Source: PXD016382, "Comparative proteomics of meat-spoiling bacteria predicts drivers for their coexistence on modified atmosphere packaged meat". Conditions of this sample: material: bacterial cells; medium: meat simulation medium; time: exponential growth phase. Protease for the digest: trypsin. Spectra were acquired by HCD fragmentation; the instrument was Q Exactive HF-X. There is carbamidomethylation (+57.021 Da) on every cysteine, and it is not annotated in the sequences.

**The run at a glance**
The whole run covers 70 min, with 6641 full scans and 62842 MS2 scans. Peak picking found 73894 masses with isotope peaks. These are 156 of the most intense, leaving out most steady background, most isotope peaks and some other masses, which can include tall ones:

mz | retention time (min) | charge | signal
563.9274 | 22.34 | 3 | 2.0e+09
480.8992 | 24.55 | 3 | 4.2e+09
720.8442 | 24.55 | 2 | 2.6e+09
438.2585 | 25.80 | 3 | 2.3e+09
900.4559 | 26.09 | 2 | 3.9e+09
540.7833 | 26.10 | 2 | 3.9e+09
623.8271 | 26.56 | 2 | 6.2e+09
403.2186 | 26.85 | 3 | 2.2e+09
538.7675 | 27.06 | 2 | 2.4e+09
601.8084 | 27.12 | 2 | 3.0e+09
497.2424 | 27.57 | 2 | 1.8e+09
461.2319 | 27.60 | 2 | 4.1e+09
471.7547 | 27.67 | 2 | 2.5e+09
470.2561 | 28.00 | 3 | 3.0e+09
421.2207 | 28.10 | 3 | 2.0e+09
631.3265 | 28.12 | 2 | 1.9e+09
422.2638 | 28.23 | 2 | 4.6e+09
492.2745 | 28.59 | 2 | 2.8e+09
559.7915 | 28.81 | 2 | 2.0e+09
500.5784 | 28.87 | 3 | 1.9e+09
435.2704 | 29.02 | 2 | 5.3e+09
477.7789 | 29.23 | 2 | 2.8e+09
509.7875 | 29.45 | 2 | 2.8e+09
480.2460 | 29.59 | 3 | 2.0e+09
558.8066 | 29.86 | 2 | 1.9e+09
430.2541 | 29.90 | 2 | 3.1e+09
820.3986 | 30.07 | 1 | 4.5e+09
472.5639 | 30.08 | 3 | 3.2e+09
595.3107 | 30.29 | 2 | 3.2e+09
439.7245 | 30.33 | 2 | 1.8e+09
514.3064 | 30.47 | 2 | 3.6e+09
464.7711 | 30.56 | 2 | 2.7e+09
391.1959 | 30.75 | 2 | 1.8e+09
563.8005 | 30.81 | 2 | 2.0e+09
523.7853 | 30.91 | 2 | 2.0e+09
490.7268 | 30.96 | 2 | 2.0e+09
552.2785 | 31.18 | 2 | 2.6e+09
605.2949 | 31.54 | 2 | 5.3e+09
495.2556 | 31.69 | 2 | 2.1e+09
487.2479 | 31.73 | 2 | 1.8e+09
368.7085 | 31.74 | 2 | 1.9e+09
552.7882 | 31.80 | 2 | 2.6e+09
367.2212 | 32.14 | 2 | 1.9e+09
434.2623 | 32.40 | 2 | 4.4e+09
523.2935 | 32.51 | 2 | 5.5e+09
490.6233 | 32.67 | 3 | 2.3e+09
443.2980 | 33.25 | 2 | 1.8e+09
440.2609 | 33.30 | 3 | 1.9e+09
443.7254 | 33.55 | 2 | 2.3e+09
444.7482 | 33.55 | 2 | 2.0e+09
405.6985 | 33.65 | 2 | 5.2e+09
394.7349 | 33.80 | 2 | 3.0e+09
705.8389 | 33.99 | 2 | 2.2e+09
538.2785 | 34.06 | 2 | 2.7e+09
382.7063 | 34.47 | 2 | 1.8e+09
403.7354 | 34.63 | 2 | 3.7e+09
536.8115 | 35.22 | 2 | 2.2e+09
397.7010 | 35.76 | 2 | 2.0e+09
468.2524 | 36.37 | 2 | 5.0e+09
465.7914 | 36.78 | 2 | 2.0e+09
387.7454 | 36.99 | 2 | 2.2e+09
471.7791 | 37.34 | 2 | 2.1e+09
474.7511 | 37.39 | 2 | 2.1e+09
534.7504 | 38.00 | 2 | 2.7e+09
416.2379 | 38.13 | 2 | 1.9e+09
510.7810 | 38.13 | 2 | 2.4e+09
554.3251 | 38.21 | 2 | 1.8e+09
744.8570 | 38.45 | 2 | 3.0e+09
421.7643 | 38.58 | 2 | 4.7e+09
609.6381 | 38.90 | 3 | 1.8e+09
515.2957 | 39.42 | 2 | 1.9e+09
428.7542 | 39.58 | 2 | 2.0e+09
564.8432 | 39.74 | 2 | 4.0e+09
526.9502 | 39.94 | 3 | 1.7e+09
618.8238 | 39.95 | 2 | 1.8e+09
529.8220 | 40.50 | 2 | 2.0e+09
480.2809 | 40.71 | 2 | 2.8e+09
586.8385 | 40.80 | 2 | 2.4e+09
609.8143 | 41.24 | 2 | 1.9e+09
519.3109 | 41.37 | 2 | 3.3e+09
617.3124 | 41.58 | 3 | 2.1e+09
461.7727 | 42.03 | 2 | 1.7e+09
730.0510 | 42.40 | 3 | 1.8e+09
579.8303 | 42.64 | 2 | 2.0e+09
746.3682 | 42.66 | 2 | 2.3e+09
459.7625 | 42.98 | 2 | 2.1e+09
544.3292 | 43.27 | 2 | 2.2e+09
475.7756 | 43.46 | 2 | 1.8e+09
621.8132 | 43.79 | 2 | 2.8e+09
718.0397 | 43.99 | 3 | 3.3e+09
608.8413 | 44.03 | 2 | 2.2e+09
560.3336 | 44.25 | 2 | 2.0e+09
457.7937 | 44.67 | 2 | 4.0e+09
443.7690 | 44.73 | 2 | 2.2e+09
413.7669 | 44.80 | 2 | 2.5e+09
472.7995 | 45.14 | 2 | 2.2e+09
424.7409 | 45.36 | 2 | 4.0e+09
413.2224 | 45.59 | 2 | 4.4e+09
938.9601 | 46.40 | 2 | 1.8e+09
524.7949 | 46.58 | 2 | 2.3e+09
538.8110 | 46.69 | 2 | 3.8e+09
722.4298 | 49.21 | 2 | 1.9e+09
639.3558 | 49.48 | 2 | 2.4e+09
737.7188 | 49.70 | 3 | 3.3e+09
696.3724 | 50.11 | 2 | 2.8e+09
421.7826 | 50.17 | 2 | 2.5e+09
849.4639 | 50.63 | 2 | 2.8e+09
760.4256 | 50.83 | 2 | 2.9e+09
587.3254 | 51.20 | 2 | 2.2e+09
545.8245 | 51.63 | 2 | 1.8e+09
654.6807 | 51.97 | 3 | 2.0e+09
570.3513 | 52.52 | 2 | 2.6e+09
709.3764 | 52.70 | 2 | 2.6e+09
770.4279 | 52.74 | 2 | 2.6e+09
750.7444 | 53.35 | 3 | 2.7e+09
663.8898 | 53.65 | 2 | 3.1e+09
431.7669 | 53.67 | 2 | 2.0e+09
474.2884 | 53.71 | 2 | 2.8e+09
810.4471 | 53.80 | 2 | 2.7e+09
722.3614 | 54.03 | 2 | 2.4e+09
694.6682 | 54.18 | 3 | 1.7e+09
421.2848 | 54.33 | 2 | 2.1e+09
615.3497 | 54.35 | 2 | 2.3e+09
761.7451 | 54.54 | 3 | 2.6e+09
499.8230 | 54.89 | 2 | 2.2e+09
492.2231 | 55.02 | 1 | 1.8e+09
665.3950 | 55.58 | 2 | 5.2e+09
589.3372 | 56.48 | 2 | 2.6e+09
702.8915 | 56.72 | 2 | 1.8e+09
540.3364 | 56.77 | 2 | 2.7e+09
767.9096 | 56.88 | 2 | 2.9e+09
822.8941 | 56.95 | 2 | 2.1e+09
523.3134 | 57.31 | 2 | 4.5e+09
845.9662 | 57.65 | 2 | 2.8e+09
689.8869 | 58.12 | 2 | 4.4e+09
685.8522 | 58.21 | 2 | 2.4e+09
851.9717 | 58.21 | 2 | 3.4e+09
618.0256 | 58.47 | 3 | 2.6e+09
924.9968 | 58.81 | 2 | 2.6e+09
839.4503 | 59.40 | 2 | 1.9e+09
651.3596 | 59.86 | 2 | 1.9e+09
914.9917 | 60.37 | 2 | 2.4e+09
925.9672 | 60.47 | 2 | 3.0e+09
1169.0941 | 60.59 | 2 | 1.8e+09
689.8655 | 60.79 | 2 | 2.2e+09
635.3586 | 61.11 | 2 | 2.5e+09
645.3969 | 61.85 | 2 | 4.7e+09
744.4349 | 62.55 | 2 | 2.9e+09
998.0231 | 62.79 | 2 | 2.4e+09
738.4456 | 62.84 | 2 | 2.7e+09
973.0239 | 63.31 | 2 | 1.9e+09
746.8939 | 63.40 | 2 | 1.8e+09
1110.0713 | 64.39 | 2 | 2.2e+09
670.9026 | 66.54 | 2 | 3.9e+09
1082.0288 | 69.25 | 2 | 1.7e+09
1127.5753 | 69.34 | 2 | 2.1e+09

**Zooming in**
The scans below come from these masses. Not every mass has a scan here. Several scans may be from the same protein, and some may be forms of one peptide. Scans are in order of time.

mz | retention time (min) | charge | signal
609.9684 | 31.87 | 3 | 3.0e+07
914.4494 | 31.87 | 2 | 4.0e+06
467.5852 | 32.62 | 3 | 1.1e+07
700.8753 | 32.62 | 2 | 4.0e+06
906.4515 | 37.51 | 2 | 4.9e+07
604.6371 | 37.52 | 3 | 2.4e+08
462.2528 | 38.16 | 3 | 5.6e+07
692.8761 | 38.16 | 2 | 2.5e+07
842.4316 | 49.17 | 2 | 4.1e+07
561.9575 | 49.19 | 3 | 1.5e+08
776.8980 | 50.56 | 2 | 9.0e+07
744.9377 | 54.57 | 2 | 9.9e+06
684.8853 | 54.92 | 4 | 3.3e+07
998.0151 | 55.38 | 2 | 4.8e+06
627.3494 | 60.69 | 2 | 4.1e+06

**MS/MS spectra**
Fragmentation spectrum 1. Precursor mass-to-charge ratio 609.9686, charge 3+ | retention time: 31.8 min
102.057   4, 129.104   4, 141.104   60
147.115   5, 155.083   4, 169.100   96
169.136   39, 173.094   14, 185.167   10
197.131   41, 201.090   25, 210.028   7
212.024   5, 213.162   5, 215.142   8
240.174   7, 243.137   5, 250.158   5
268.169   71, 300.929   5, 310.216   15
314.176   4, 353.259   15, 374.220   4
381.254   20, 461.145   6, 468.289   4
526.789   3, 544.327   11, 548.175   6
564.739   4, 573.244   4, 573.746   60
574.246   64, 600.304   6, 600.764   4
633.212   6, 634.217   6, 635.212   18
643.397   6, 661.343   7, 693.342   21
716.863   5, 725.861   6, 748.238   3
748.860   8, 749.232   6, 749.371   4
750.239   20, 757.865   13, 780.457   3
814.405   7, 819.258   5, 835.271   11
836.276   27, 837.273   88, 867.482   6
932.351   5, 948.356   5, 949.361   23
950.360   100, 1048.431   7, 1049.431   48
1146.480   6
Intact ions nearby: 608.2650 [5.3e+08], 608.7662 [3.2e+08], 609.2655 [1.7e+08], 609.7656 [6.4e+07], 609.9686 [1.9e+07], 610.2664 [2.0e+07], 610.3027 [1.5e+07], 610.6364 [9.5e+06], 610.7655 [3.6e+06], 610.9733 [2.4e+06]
Possible peptides:
1. AEIEGEM[+15.9949]GQSHVGLQAR [fairly confident]
Ion assignments: 102.06 (immonium E); 173.09 (a2); 201.09 (b2); 314.18 (b3); 374.22 (y3); 526.79 (y10^2); 544.33 (y5); 600.30 (y11^2); 643.40 (y6); 661.34 (y13-CH4SO^2); 693.34 (y13^2); 725.86 (y14-CH4SO^2); 748.86 (y14-H2O^2); 757.87 (y14^2); 780.46 (y7); 814.41 (y15^2); 867.48 (y8); 1048.43 (b10)

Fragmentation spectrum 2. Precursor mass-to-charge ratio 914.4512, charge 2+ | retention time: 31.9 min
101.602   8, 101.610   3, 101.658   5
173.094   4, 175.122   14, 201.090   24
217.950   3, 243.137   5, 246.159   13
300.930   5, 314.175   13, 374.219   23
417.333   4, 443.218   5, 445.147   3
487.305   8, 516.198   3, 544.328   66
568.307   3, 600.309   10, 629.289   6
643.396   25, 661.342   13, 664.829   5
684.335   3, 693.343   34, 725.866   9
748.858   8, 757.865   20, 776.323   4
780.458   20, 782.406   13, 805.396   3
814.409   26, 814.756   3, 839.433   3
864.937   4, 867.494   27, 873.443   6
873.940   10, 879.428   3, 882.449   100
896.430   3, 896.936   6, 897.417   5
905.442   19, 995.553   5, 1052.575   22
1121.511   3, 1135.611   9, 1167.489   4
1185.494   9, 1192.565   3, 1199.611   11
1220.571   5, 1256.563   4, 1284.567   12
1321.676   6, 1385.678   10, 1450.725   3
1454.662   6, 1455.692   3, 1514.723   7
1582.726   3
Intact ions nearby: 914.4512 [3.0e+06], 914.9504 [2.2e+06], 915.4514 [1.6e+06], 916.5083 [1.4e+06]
Same neutral mass as scan 1, at another charge and at about the same time. Shared peaks include scan 1's y5, y6, y7, y8, y11^2, y13^2, y14^2 and y15^2.
Possible peptides:
1. AEIEGEM[+15.9949]GQSHVGLQAR [confident]
Ion assignments: 173.09 (a2); 175.12 (y1); 201.09 (b2); 243.14 (internal-EI); 246.16 (y2); 314.18 (b3); 374.22 (y3); 443.22 (b4); 487.31 (y4); 544.33 (y5); 568.31 (y11-CH4SO^2); 600.31 (y11^2); 629.29 (b6); 643.40 (y6); 661.34 (y13-CH4SO^2); 664.83 (y12^2); 684.34 (y13-H2O^2); 693.34 (y13^2); 725.87 (y14-CH4SO^2); 748.86 (y14-H2O^2); 757.87 (y14^2); 776.32 (b7); 780.46 (y7); 782.41 (y15-CH4SO^2); 805.40 (y15-H2O^2); 814.41 (y15^2); 867.49 (y8); 882.45 (precursor-CH4SO^2); 905.44 (precursor-H2O^2); 995.55 (y9); 1052.58 (y10); 1135.61 (y11-CH4SO); 1167.49 (b11-H2O); 1185.49 (b11); 1199.61 (y11); 1220.57 (b12-CH4SO); 1284.57 (b12); 1321.68 (y13-CH4SO); 1385.68 (y13); 1450.73 (y14-CH4SO); 1514.72 (y14); 1582.73 (b15)

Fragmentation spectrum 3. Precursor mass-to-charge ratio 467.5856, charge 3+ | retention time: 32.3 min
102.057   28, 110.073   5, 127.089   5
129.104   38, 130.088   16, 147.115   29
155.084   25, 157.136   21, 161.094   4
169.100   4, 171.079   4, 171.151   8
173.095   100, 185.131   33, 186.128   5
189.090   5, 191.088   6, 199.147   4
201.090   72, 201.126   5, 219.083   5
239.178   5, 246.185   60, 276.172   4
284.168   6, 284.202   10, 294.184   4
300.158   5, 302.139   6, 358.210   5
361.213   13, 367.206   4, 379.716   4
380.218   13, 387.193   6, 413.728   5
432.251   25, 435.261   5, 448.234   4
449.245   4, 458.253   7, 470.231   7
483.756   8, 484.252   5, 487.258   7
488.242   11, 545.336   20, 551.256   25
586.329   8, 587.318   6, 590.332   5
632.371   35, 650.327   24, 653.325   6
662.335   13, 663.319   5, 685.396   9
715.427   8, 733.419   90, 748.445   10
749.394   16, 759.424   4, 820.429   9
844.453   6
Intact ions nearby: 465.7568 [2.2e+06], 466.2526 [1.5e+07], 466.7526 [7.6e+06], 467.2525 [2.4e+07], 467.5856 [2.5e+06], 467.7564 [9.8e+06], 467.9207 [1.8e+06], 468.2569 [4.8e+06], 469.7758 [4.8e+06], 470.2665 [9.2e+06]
Possible peptides:
1. TTM[+15.9949]ALHAIAEAQK [tentative]
Ion assignments: 110.07 (immonium H); 130.09 (y1-NH3); 147.12 (y1)

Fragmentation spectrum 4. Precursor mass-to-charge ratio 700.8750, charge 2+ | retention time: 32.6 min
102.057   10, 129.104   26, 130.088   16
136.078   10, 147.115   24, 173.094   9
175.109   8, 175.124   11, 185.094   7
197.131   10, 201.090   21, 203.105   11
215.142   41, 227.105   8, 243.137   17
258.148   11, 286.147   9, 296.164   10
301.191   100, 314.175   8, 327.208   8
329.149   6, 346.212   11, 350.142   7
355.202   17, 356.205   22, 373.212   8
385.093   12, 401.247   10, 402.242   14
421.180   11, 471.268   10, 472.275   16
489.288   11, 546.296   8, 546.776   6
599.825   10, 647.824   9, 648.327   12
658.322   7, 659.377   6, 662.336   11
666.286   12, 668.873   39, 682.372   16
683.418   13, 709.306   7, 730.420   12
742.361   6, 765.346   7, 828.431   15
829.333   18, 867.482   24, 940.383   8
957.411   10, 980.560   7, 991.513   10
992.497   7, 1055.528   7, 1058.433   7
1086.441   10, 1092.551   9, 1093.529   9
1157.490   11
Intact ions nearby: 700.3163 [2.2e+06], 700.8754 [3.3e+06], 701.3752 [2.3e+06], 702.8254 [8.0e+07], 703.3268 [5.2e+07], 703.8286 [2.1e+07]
Possible peptides:
1. TTM[+15.9949]ALHAIAEAQK [confident]
Ion assignments: 102.06 (immonium E); 129.10 (y1-H2O); 130.09 (y1-NH3); 147.12 (y1); 175.11 (a2); 185.09 (b2-H2O); 203.11 (b2); 258.15 (y2-NH3); 296.16 (internal-IAE-H2O); 314.18 (internal-IAE); 329.15 (internal-EAQ); 346.21 (y3); 350.14 (b3); 421.18 (b4); 546.30 (y5); 599.83 (y11^2); 659.38 (y6); 668.87 (precursor-CH4SO^2); 730.42 (y7); 742.36 (b7); 867.48 (y8); 980.56 (y9); 1055.53 (b10)

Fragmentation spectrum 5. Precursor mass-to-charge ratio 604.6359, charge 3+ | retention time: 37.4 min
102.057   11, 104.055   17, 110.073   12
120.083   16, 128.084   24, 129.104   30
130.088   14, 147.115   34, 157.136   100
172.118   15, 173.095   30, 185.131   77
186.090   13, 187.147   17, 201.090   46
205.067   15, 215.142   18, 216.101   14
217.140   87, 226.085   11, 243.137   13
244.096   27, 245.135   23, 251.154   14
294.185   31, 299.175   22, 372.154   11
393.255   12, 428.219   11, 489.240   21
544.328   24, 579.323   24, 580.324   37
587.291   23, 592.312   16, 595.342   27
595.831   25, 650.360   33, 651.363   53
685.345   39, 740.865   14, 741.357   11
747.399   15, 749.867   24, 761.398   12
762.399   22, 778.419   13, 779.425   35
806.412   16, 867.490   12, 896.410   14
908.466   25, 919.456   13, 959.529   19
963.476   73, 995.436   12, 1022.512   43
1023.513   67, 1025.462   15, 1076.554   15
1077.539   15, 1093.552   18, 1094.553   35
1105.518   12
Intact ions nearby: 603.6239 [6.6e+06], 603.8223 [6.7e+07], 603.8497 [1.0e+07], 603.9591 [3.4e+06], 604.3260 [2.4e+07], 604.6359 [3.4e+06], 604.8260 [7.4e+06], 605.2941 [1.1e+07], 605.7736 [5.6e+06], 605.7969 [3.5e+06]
Compared with scan 1, the neutral mass is about 16.00 Da lighter. Recurring here: that scan's b2, y5 and y8. Moved by the same mass, divided by the ion's charge: that scan's y11^2 to 592.31, y13^2 to 685.35, y14^2 to 749.87, y15^2 to 806.41.
Possible peptides:
1. AEIEGEMGQSHVGLQAR [fairly confident]
Ion assignments: 102.06 (immonium E); 104.06 (immonium M); 110.07 (immonium H); 173.10 (a2); 201.09 (b2); 544.33 (y5); 592.31 (y11^2); 685.35 (y13^2); 740.87 (y14-H2O^2); 741.36 (y14-NH3^2); 749.87 (y14^2); 806.41 (y15^2); 867.49 (y8)
Probable co-eluting peptide: LANEQAGEVFK, 2+, precursor 603.32. Ions: 147.12 (y1); 185.13 (b2); 294.19 (y2); 299.18 (b3); 393.26 (y3); 428.22 (b4); 579.32 (y5); 650.36 (y6); 778.42 (y7)

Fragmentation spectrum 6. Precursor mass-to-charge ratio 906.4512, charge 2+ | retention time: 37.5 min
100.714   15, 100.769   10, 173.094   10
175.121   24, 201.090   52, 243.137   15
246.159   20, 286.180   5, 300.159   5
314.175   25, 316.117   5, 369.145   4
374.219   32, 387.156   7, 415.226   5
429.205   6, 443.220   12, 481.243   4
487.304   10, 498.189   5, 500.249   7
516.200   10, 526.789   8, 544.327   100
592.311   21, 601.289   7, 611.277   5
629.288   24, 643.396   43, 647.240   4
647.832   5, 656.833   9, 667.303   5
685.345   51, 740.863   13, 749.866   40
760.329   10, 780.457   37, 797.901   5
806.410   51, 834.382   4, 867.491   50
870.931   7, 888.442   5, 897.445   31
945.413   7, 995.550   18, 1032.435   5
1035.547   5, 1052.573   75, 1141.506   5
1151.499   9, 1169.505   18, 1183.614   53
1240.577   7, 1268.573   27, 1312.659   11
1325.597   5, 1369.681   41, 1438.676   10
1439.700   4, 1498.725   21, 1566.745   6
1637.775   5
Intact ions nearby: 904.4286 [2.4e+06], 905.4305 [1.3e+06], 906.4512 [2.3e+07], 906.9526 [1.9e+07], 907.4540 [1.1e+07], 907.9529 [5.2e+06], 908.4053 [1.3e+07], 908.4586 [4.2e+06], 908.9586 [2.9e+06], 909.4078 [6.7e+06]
Same neutral mass as scan 5, in a different charge state and at about the same time. Recurring here: scan 5's b2, y5, y8, y11^2, y13^2, y14^2 and y15^2.
Possible peptides:
1. AEIEGEMGQSHVGLQAR [confident]
Ion assignments: 173.09 (a2); 175.12 (y1); 201.09 (b2); 243.14 (internal-EI); 246.16 (y2); 286.18 (a3); 300.16 (internal-IEG); 314.18 (b3); 316.12 (internal-EGE); 374.22 (y3); 415.23 (a4); 429.21 (internal-EIEG); 443.22 (b4); 487.30 (y4); 526.79 (y10^2); 544.33 (y5); 592.31 (y11^2); 601.29 (a6); 611.28 (b6-H2O); 629.29 (b6); 643.40 (y6); 647.83 (y12-H2O^2); 656.83 (y12^2); 685.35 (y13^2); 740.86 (y14-H2O^2); 749.87 (y14^2); 760.33 (b7); 780.46 (y7); 797.90 (y15-NH3^2); 806.41 (y15^2); 867.49 (y8); 870.93 (y16^2); 897.45 (precursor-H2O^2); 945.41 (b9); 995.55 (y9); 1032.44 (b10); 1035.55 (y10-NH3); 1052.57 (y10); 1141.51 (a11); 1151.50 (b11-H2O); 1169.51 (b11); 1183.61 (y11); 1240.58 (a12); 1268.57 (b12); 1312.66 (y12); 1325.60 (b13); 1369.68 (y13); 1438.68 (b14); 1498.73 (y14); 1566.75 (b15); 1637.78 (b16)

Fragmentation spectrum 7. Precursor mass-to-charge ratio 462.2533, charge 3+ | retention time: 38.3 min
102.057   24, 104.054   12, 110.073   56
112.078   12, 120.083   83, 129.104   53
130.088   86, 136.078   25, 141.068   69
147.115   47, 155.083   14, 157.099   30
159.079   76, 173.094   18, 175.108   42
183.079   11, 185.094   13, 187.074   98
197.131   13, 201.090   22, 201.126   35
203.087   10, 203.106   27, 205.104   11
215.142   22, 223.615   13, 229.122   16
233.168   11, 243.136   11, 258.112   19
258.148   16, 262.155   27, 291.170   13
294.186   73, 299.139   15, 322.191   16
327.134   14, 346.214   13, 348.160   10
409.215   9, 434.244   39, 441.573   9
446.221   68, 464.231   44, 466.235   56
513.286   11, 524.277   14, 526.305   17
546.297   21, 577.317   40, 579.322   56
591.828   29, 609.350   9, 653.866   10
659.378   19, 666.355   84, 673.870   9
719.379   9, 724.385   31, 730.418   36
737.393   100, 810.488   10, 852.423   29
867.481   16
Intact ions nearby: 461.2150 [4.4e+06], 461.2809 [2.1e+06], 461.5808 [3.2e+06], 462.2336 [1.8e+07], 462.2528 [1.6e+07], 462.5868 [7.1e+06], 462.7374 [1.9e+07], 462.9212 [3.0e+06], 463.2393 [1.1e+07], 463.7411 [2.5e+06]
Against scan 4, this peptide measures about 16.00 Da lighter. The peaks in common include scan 4's b2, y1, y3, y5, y6, y7 and y8. Shifted by that mass, divided by the ion's charge: scan 4's y11^2 to 591.83.
Possible peptides:
1. TTMALHAIAEAQK [confident]
Ion assignments: 102.06 (immonium E); 104.05 (immonium M); 110.07 (immonium H); 129.10 (y1-H2O); 130.09 (y1-NH3); 147.12 (y1); 175.11 (a2); 185.09 (b2-H2O); 203.11 (b2); 258.15 (y2-NH3); 322.19 (internal-ALH); 346.21 (y3); 434.24 (y8^2); 526.31 (y10^2); 546.30 (y5); 591.83 (y11^2); 659.38 (y6); 730.42 (y7); 867.48 (y8)

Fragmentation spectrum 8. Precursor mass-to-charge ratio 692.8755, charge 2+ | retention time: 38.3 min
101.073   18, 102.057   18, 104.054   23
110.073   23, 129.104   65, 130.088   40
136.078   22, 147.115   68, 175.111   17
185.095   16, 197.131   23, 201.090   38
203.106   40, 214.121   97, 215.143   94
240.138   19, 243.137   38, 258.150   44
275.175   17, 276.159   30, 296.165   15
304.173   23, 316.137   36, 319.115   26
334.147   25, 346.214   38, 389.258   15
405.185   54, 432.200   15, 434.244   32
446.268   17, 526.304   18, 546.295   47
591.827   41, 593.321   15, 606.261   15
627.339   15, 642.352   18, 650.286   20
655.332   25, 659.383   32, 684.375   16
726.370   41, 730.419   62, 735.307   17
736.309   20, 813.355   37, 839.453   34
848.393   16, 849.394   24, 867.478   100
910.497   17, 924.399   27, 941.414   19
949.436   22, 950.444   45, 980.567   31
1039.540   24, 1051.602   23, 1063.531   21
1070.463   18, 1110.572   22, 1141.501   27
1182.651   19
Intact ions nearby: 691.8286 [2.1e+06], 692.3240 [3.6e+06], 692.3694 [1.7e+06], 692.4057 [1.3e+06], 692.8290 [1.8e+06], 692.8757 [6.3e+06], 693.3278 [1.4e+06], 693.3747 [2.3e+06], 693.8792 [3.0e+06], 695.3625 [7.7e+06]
Same neutral mass as scan 7, in a different charge state and at about the same time. Shared peaks include scan 7's y3, y5, y6, y7, y8, y8^2, y10^2 and y11^2.
Possible peptides:
1. TTMALHAIAEAQK [confident]
Ion assignments: 101.07 (immonium Q); 102.06 (immonium E); 104.05 (immonium M); 110.07 (immonium H); 129.10 (y1-H2O); 130.09 (y1-NH3); 147.12 (y1); 175.11 (a2); 185.10 (b2-H2O); 201.09 (internal-AE); 203.11 (b2); 258.15 (y2-NH3); 275.18 (y2); 316.14 (b3-H2O); 334.15 (b3); 346.21 (y3); 405.19 (b4); 434.24 (y8^2); 526.30 (y10^2); 546.30 (y5); 591.83 (y11^2); 627.34 (a6); 642.35 (y12^2); 655.33 (b6); 659.38 (y6); 726.37 (b7); 730.42 (y7); 839.45 (b8); 867.48 (y8); 910.50 (b9); 980.57 (y9); 1039.54 (b10); 1051.60 (y10); 1110.57 (b11); 1182.65 (y11)
Probable co-eluting peptide: ELAEQYNMEEK, 2+, precursor 692.32. Ions: 243.14 (b2); 276.16 (y2); 650.29 (y5); 813.36 (y6); 848.39 (b7); 941.41 (y7); 1070.46 (y8); 1141.50 (y9)

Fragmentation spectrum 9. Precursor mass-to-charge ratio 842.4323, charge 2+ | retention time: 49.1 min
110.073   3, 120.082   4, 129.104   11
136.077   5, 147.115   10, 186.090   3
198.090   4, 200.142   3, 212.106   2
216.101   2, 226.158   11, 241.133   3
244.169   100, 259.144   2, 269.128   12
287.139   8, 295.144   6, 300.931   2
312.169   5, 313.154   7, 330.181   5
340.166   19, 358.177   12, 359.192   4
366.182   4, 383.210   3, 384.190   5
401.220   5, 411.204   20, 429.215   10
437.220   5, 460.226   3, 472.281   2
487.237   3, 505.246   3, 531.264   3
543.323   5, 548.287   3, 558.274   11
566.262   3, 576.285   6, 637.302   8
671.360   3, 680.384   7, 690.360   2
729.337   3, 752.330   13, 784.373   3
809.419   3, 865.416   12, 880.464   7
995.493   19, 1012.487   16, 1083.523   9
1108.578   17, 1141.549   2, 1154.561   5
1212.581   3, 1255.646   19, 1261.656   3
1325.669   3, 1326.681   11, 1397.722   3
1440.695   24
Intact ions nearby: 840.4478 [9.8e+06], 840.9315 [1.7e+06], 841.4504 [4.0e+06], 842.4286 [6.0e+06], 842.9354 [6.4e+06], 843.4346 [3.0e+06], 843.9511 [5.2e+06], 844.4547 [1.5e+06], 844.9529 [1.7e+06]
Possible peptides:
1. AGGTAAFIDAEHALDPK [confident]
Ion assignments: 110.07 (immonium H); 120.08 (immonium F); 129.10 (y1-H2O); 147.12 (y1); 186.09 (b3); 198.09 (internal-GGT-H2O); 216.10 (internal-GGT); 226.16 (y2-H2O); 244.17 (y2); 259.14 (a4); 269.13 (b4-H2O); 287.14 (b4); 330.18 (a5); 340.17 (b5-H2O); 358.18 (b5); 401.22 (a6); 411.20 (b6-H2O); 429.22 (b6); 437.22 (internal-HALD); 472.28 (y4); 543.32 (y5); 548.29 (a7); 558.27 (b7-H2O); 576.29 (b7); 671.36 (b8-H2O); 680.38 (y6); 690.36 (y13-H2O^2); 809.42 (y7); 880.46 (y8); 995.49 (y9); 1108.58 (y10); 1141.55 (b12); 1212.58 (b13); 1255.65 (y11); 1325.67 (b14); 1326.68 (y12); 1397.72 (y13); 1440.70 (b15)

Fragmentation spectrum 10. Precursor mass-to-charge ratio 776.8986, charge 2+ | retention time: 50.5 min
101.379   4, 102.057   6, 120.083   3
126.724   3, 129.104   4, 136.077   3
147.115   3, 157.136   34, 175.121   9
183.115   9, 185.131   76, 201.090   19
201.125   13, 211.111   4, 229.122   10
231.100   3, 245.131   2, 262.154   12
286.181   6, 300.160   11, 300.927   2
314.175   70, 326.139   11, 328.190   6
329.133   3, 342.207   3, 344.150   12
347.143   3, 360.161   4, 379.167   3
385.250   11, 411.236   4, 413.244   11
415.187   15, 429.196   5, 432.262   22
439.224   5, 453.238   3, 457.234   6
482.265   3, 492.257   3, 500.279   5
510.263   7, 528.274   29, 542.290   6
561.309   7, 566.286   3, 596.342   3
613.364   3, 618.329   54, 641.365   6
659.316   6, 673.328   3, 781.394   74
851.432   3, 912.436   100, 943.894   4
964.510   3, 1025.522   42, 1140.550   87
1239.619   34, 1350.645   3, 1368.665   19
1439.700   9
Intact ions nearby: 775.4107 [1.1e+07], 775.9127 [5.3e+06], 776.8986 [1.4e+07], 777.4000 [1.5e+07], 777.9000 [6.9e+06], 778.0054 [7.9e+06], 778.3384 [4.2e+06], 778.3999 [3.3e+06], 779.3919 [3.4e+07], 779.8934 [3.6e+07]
Possible peptides:
1. IAEVDIMYGEGISR [confident]
Ion assignments: 102.06 (immonium E); 136.08 (immonium Y); 157.14 (a2); 175.12 (y1); 183.12 (internal-IS-H2O); 185.13 (b2); 201.09 (internal-AE); 201.13 (internal-IS); 211.11 (internal-EV-H2O); 229.12 (internal-EV); 262.15 (y2); 286.18 (a3); 300.16 (internal-AEV); 314.18 (b3); 326.14 (internal-EVD-H2O); 328.19 (internal-VDI); 344.15 (internal-EVD); 360.16 (internal-DIM); 385.25 (a4); 413.24 (b4); 415.19 (internal-AEVD); 432.26 (y4); 457.23 (internal-EVDI); 500.28 (a5); 510.26 (b5-H2O); 528.27 (b5); 561.31 (y5); 613.36 (a6); 618.33 (y6); 641.37 (b6); 781.39 (y7); 912.44 (y8); 1025.52 (y9); 1140.55 (y10); 1239.62 (y11); 1350.65 (y12-H2O); 1368.67 (y12); 1439.70 (y13)

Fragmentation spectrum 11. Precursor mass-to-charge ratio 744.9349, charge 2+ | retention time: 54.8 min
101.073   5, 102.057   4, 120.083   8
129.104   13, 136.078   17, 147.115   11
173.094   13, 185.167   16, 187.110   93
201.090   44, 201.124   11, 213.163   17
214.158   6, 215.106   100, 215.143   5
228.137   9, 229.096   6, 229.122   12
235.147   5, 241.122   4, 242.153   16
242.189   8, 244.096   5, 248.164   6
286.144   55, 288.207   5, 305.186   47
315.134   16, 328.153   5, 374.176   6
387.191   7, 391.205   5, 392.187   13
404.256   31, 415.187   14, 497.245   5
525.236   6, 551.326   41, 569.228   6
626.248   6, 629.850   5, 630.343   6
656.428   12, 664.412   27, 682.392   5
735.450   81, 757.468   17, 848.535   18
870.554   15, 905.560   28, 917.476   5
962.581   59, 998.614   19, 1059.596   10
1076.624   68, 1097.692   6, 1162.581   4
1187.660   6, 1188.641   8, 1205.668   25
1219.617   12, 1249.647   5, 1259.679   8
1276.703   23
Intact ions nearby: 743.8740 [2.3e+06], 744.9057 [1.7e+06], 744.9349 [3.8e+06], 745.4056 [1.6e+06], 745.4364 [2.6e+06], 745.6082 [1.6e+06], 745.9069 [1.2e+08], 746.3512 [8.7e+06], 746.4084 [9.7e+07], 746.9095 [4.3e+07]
Possible peptides:
1. EVYVQITPIGLTR [fairly confident]
Ion assignments: 101.07 (immonium Q); 102.06 (a1); 136.08 (immonium Y); 201.12 (a2); 229.12 (b2); 374.18 (b3-H2O); 392.19 (b3); 757.47 (y7); 870.55 (y8); 998.61 (y9); 1097.69 (y10)
Probable co-eluting peptide: DVAENGGIALFVGTK, 2+, precursor 745.91. Ions: 147.12 (y1); 215.11 (b2); 248.16 (y2); 286.14 (b3); 305.19 (y3); 404.26 (y4); 415.19 (b4); 551.33 (y5); 664.41 (y6); 735.45 (y7); 848.54 (y8); 905.56 (y9); 962.58 (y10); 1076.62 (y11); 1205.67 (y12); 1276.70 (y13)

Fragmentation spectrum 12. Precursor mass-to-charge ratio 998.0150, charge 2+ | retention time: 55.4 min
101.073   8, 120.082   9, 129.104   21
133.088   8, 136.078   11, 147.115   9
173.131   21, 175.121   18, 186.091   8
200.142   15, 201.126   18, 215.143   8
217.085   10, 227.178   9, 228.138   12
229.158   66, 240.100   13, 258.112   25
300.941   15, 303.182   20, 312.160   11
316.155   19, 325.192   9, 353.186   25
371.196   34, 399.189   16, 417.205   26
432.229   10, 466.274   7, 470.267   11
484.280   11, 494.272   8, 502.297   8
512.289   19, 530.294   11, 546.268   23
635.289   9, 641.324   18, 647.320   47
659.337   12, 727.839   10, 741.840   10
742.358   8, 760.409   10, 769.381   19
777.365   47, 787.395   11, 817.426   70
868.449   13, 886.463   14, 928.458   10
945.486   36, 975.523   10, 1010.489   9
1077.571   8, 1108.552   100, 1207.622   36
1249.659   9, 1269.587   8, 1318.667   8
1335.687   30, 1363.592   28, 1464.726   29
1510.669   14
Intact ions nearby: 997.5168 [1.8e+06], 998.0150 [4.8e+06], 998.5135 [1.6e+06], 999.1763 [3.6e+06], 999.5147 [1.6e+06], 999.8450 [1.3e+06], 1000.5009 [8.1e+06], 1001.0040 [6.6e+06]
Possible peptides:
1. TVDTLEQVYQGITNEQR with an M+1 precursor [confident]
Ion assignments: 101.07 (immonium Q); 136.08 (immonium Y); 173.13 (a2); 175.12 (y1); 186.09 (internal-QG); 200.14 (internal-QV-CO); 201.13 (b2); 215.14 (internal-TL); 217.09 (internal-DT); 228.14 (internal-QV); 240.10 (internal-EQ-H2O); 258.11 (internal-EQ); 303.18 (y2); 316.16 (b3); 353.19 (internal-LEQ-H2O); 371.20 (internal-LEQ); 399.19 (b4-H2O); 417.21 (b4); 432.23 (y3); 470.27 (internal-LEQV); 502.30 (a5); 530.29 (b5); 546.27 (y4); 641.32 (b6-H2O); 647.32 (y5); 659.34 (b6); 760.41 (y6); 769.38 (b7-H2O); 787.40 (b7); 817.43 (y7); 868.45 (b8-H2O); 886.46 (b8); 928.46 (y8-NH3); 945.49 (y8); 1108.55 (y9); 1207.62 (y10); 1318.67 (y11-NH3); 1335.69 (y11); 1464.73 (y12)

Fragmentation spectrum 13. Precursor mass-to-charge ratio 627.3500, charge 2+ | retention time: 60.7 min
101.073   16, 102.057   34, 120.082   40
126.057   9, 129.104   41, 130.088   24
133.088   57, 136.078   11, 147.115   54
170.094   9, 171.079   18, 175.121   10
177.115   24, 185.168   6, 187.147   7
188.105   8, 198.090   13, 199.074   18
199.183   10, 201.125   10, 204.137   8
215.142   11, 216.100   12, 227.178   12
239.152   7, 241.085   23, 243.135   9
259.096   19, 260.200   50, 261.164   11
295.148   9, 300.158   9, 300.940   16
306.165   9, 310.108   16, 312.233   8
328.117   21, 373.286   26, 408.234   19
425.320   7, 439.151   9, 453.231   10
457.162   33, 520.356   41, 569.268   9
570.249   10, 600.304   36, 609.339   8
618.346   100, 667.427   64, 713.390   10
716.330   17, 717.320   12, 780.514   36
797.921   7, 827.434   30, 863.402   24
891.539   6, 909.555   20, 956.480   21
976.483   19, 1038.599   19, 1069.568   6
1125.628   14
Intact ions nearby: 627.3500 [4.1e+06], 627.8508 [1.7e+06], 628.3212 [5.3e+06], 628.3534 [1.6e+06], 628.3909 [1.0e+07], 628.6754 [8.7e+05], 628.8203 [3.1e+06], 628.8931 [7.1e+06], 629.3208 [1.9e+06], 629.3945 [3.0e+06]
Possible peptides:
1. QSEELFFLLK [confident]
Ion assignments: 101.07 (a1); 102.06 (immonium E); 120.08 (immonium F); 129.10 (y1-H2O); 130.09 (y1-NH3); 147.12 (y1); 188.11 (a2); 198.09 (b2-H2O); 199.07 (b2-NH3); 199.18 (internal-LL-CO); 215.14 (internal-EL-CO); 216.10 (b2); 227.18 (internal-LL); 241.09 (internal-EE-H2O); 243.14 (internal-EL); 259.10 (internal-EE); 260.20 (y2); 261.16 (internal-LF); 295.15 (internal-FF); 328.12 (b3-NH3); 373.29 (y3); 408.23 (internal-LFF); 457.16 (b4-NH3); 520.36 (y4); 569.27 (b5-H2O); 570.25 (b5-NH3); 618.35 (precursor-H2O^2); 667.43 (y5); 716.33 (b6-H2O); 717.32 (b6-NH3); 780.51 (y6); 863.40 (b7-H2O); 891.54 (y7-H2O); 909.56 (y7); 976.48 (b8-H2O); 1038.60 (y8); 1125.63 (y9)

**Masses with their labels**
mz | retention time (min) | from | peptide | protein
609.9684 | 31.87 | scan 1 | AEIEGEM[+15.9949]GQSHVGLQAR | recA
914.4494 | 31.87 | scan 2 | AEIEGEM[+15.9949]GQSHVGLQAR | recA
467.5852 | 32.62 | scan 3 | TTM[+15.9949]ALHAIAEAQK (uncertain) | recA, if the peptide is right
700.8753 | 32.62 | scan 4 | TTM[+15.9949]ALHAIAEAQK | recA
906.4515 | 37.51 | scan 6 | AEIEGEMGQSHVGLQAR | recA
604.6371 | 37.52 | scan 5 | AEIEGEMGQSHVGLQAR | recA
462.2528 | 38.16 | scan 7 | TTMALHAIAEAQK | recA
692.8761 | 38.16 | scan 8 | TTMALHAIAEAQK | recA
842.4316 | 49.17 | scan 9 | AGGTAAFIDAEHALDPK | recA
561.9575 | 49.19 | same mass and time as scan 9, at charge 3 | AGGTAAFIDAEHALDPK | recA
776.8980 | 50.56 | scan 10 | IAEVDIMYGEGISR | recA
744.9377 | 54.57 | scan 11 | EVYVQITPIGLTR | MarR family transcriptional regulator (A0AAW9K818)
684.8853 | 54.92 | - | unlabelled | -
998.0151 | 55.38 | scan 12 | TVDTLEQVYQGITNEQR with an M+1 precursor | MarR family transcriptional regulator (A0AAW9K818)
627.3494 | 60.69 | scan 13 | QSEELFFLLK | MarR family transcriptional regulator (A0AAW9K818)

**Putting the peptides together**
- Scans 1, 2, 4, 5, 6, 7, 8, 9 and 10: 4 peptides of Protein RecA (recA, A0AAW9JZW8). These scans cover residues 72-101, 152-168 and 256-269 of its 345 residues. Scan 3 may belong here too.
- Scans 11, 12 and 13: 3 peptides of MarR family transcriptional regulator (RAK27_07100, A0AAW9K818). These scans cover residues 7-16, 89-101 and 109-125 of its 143 residues.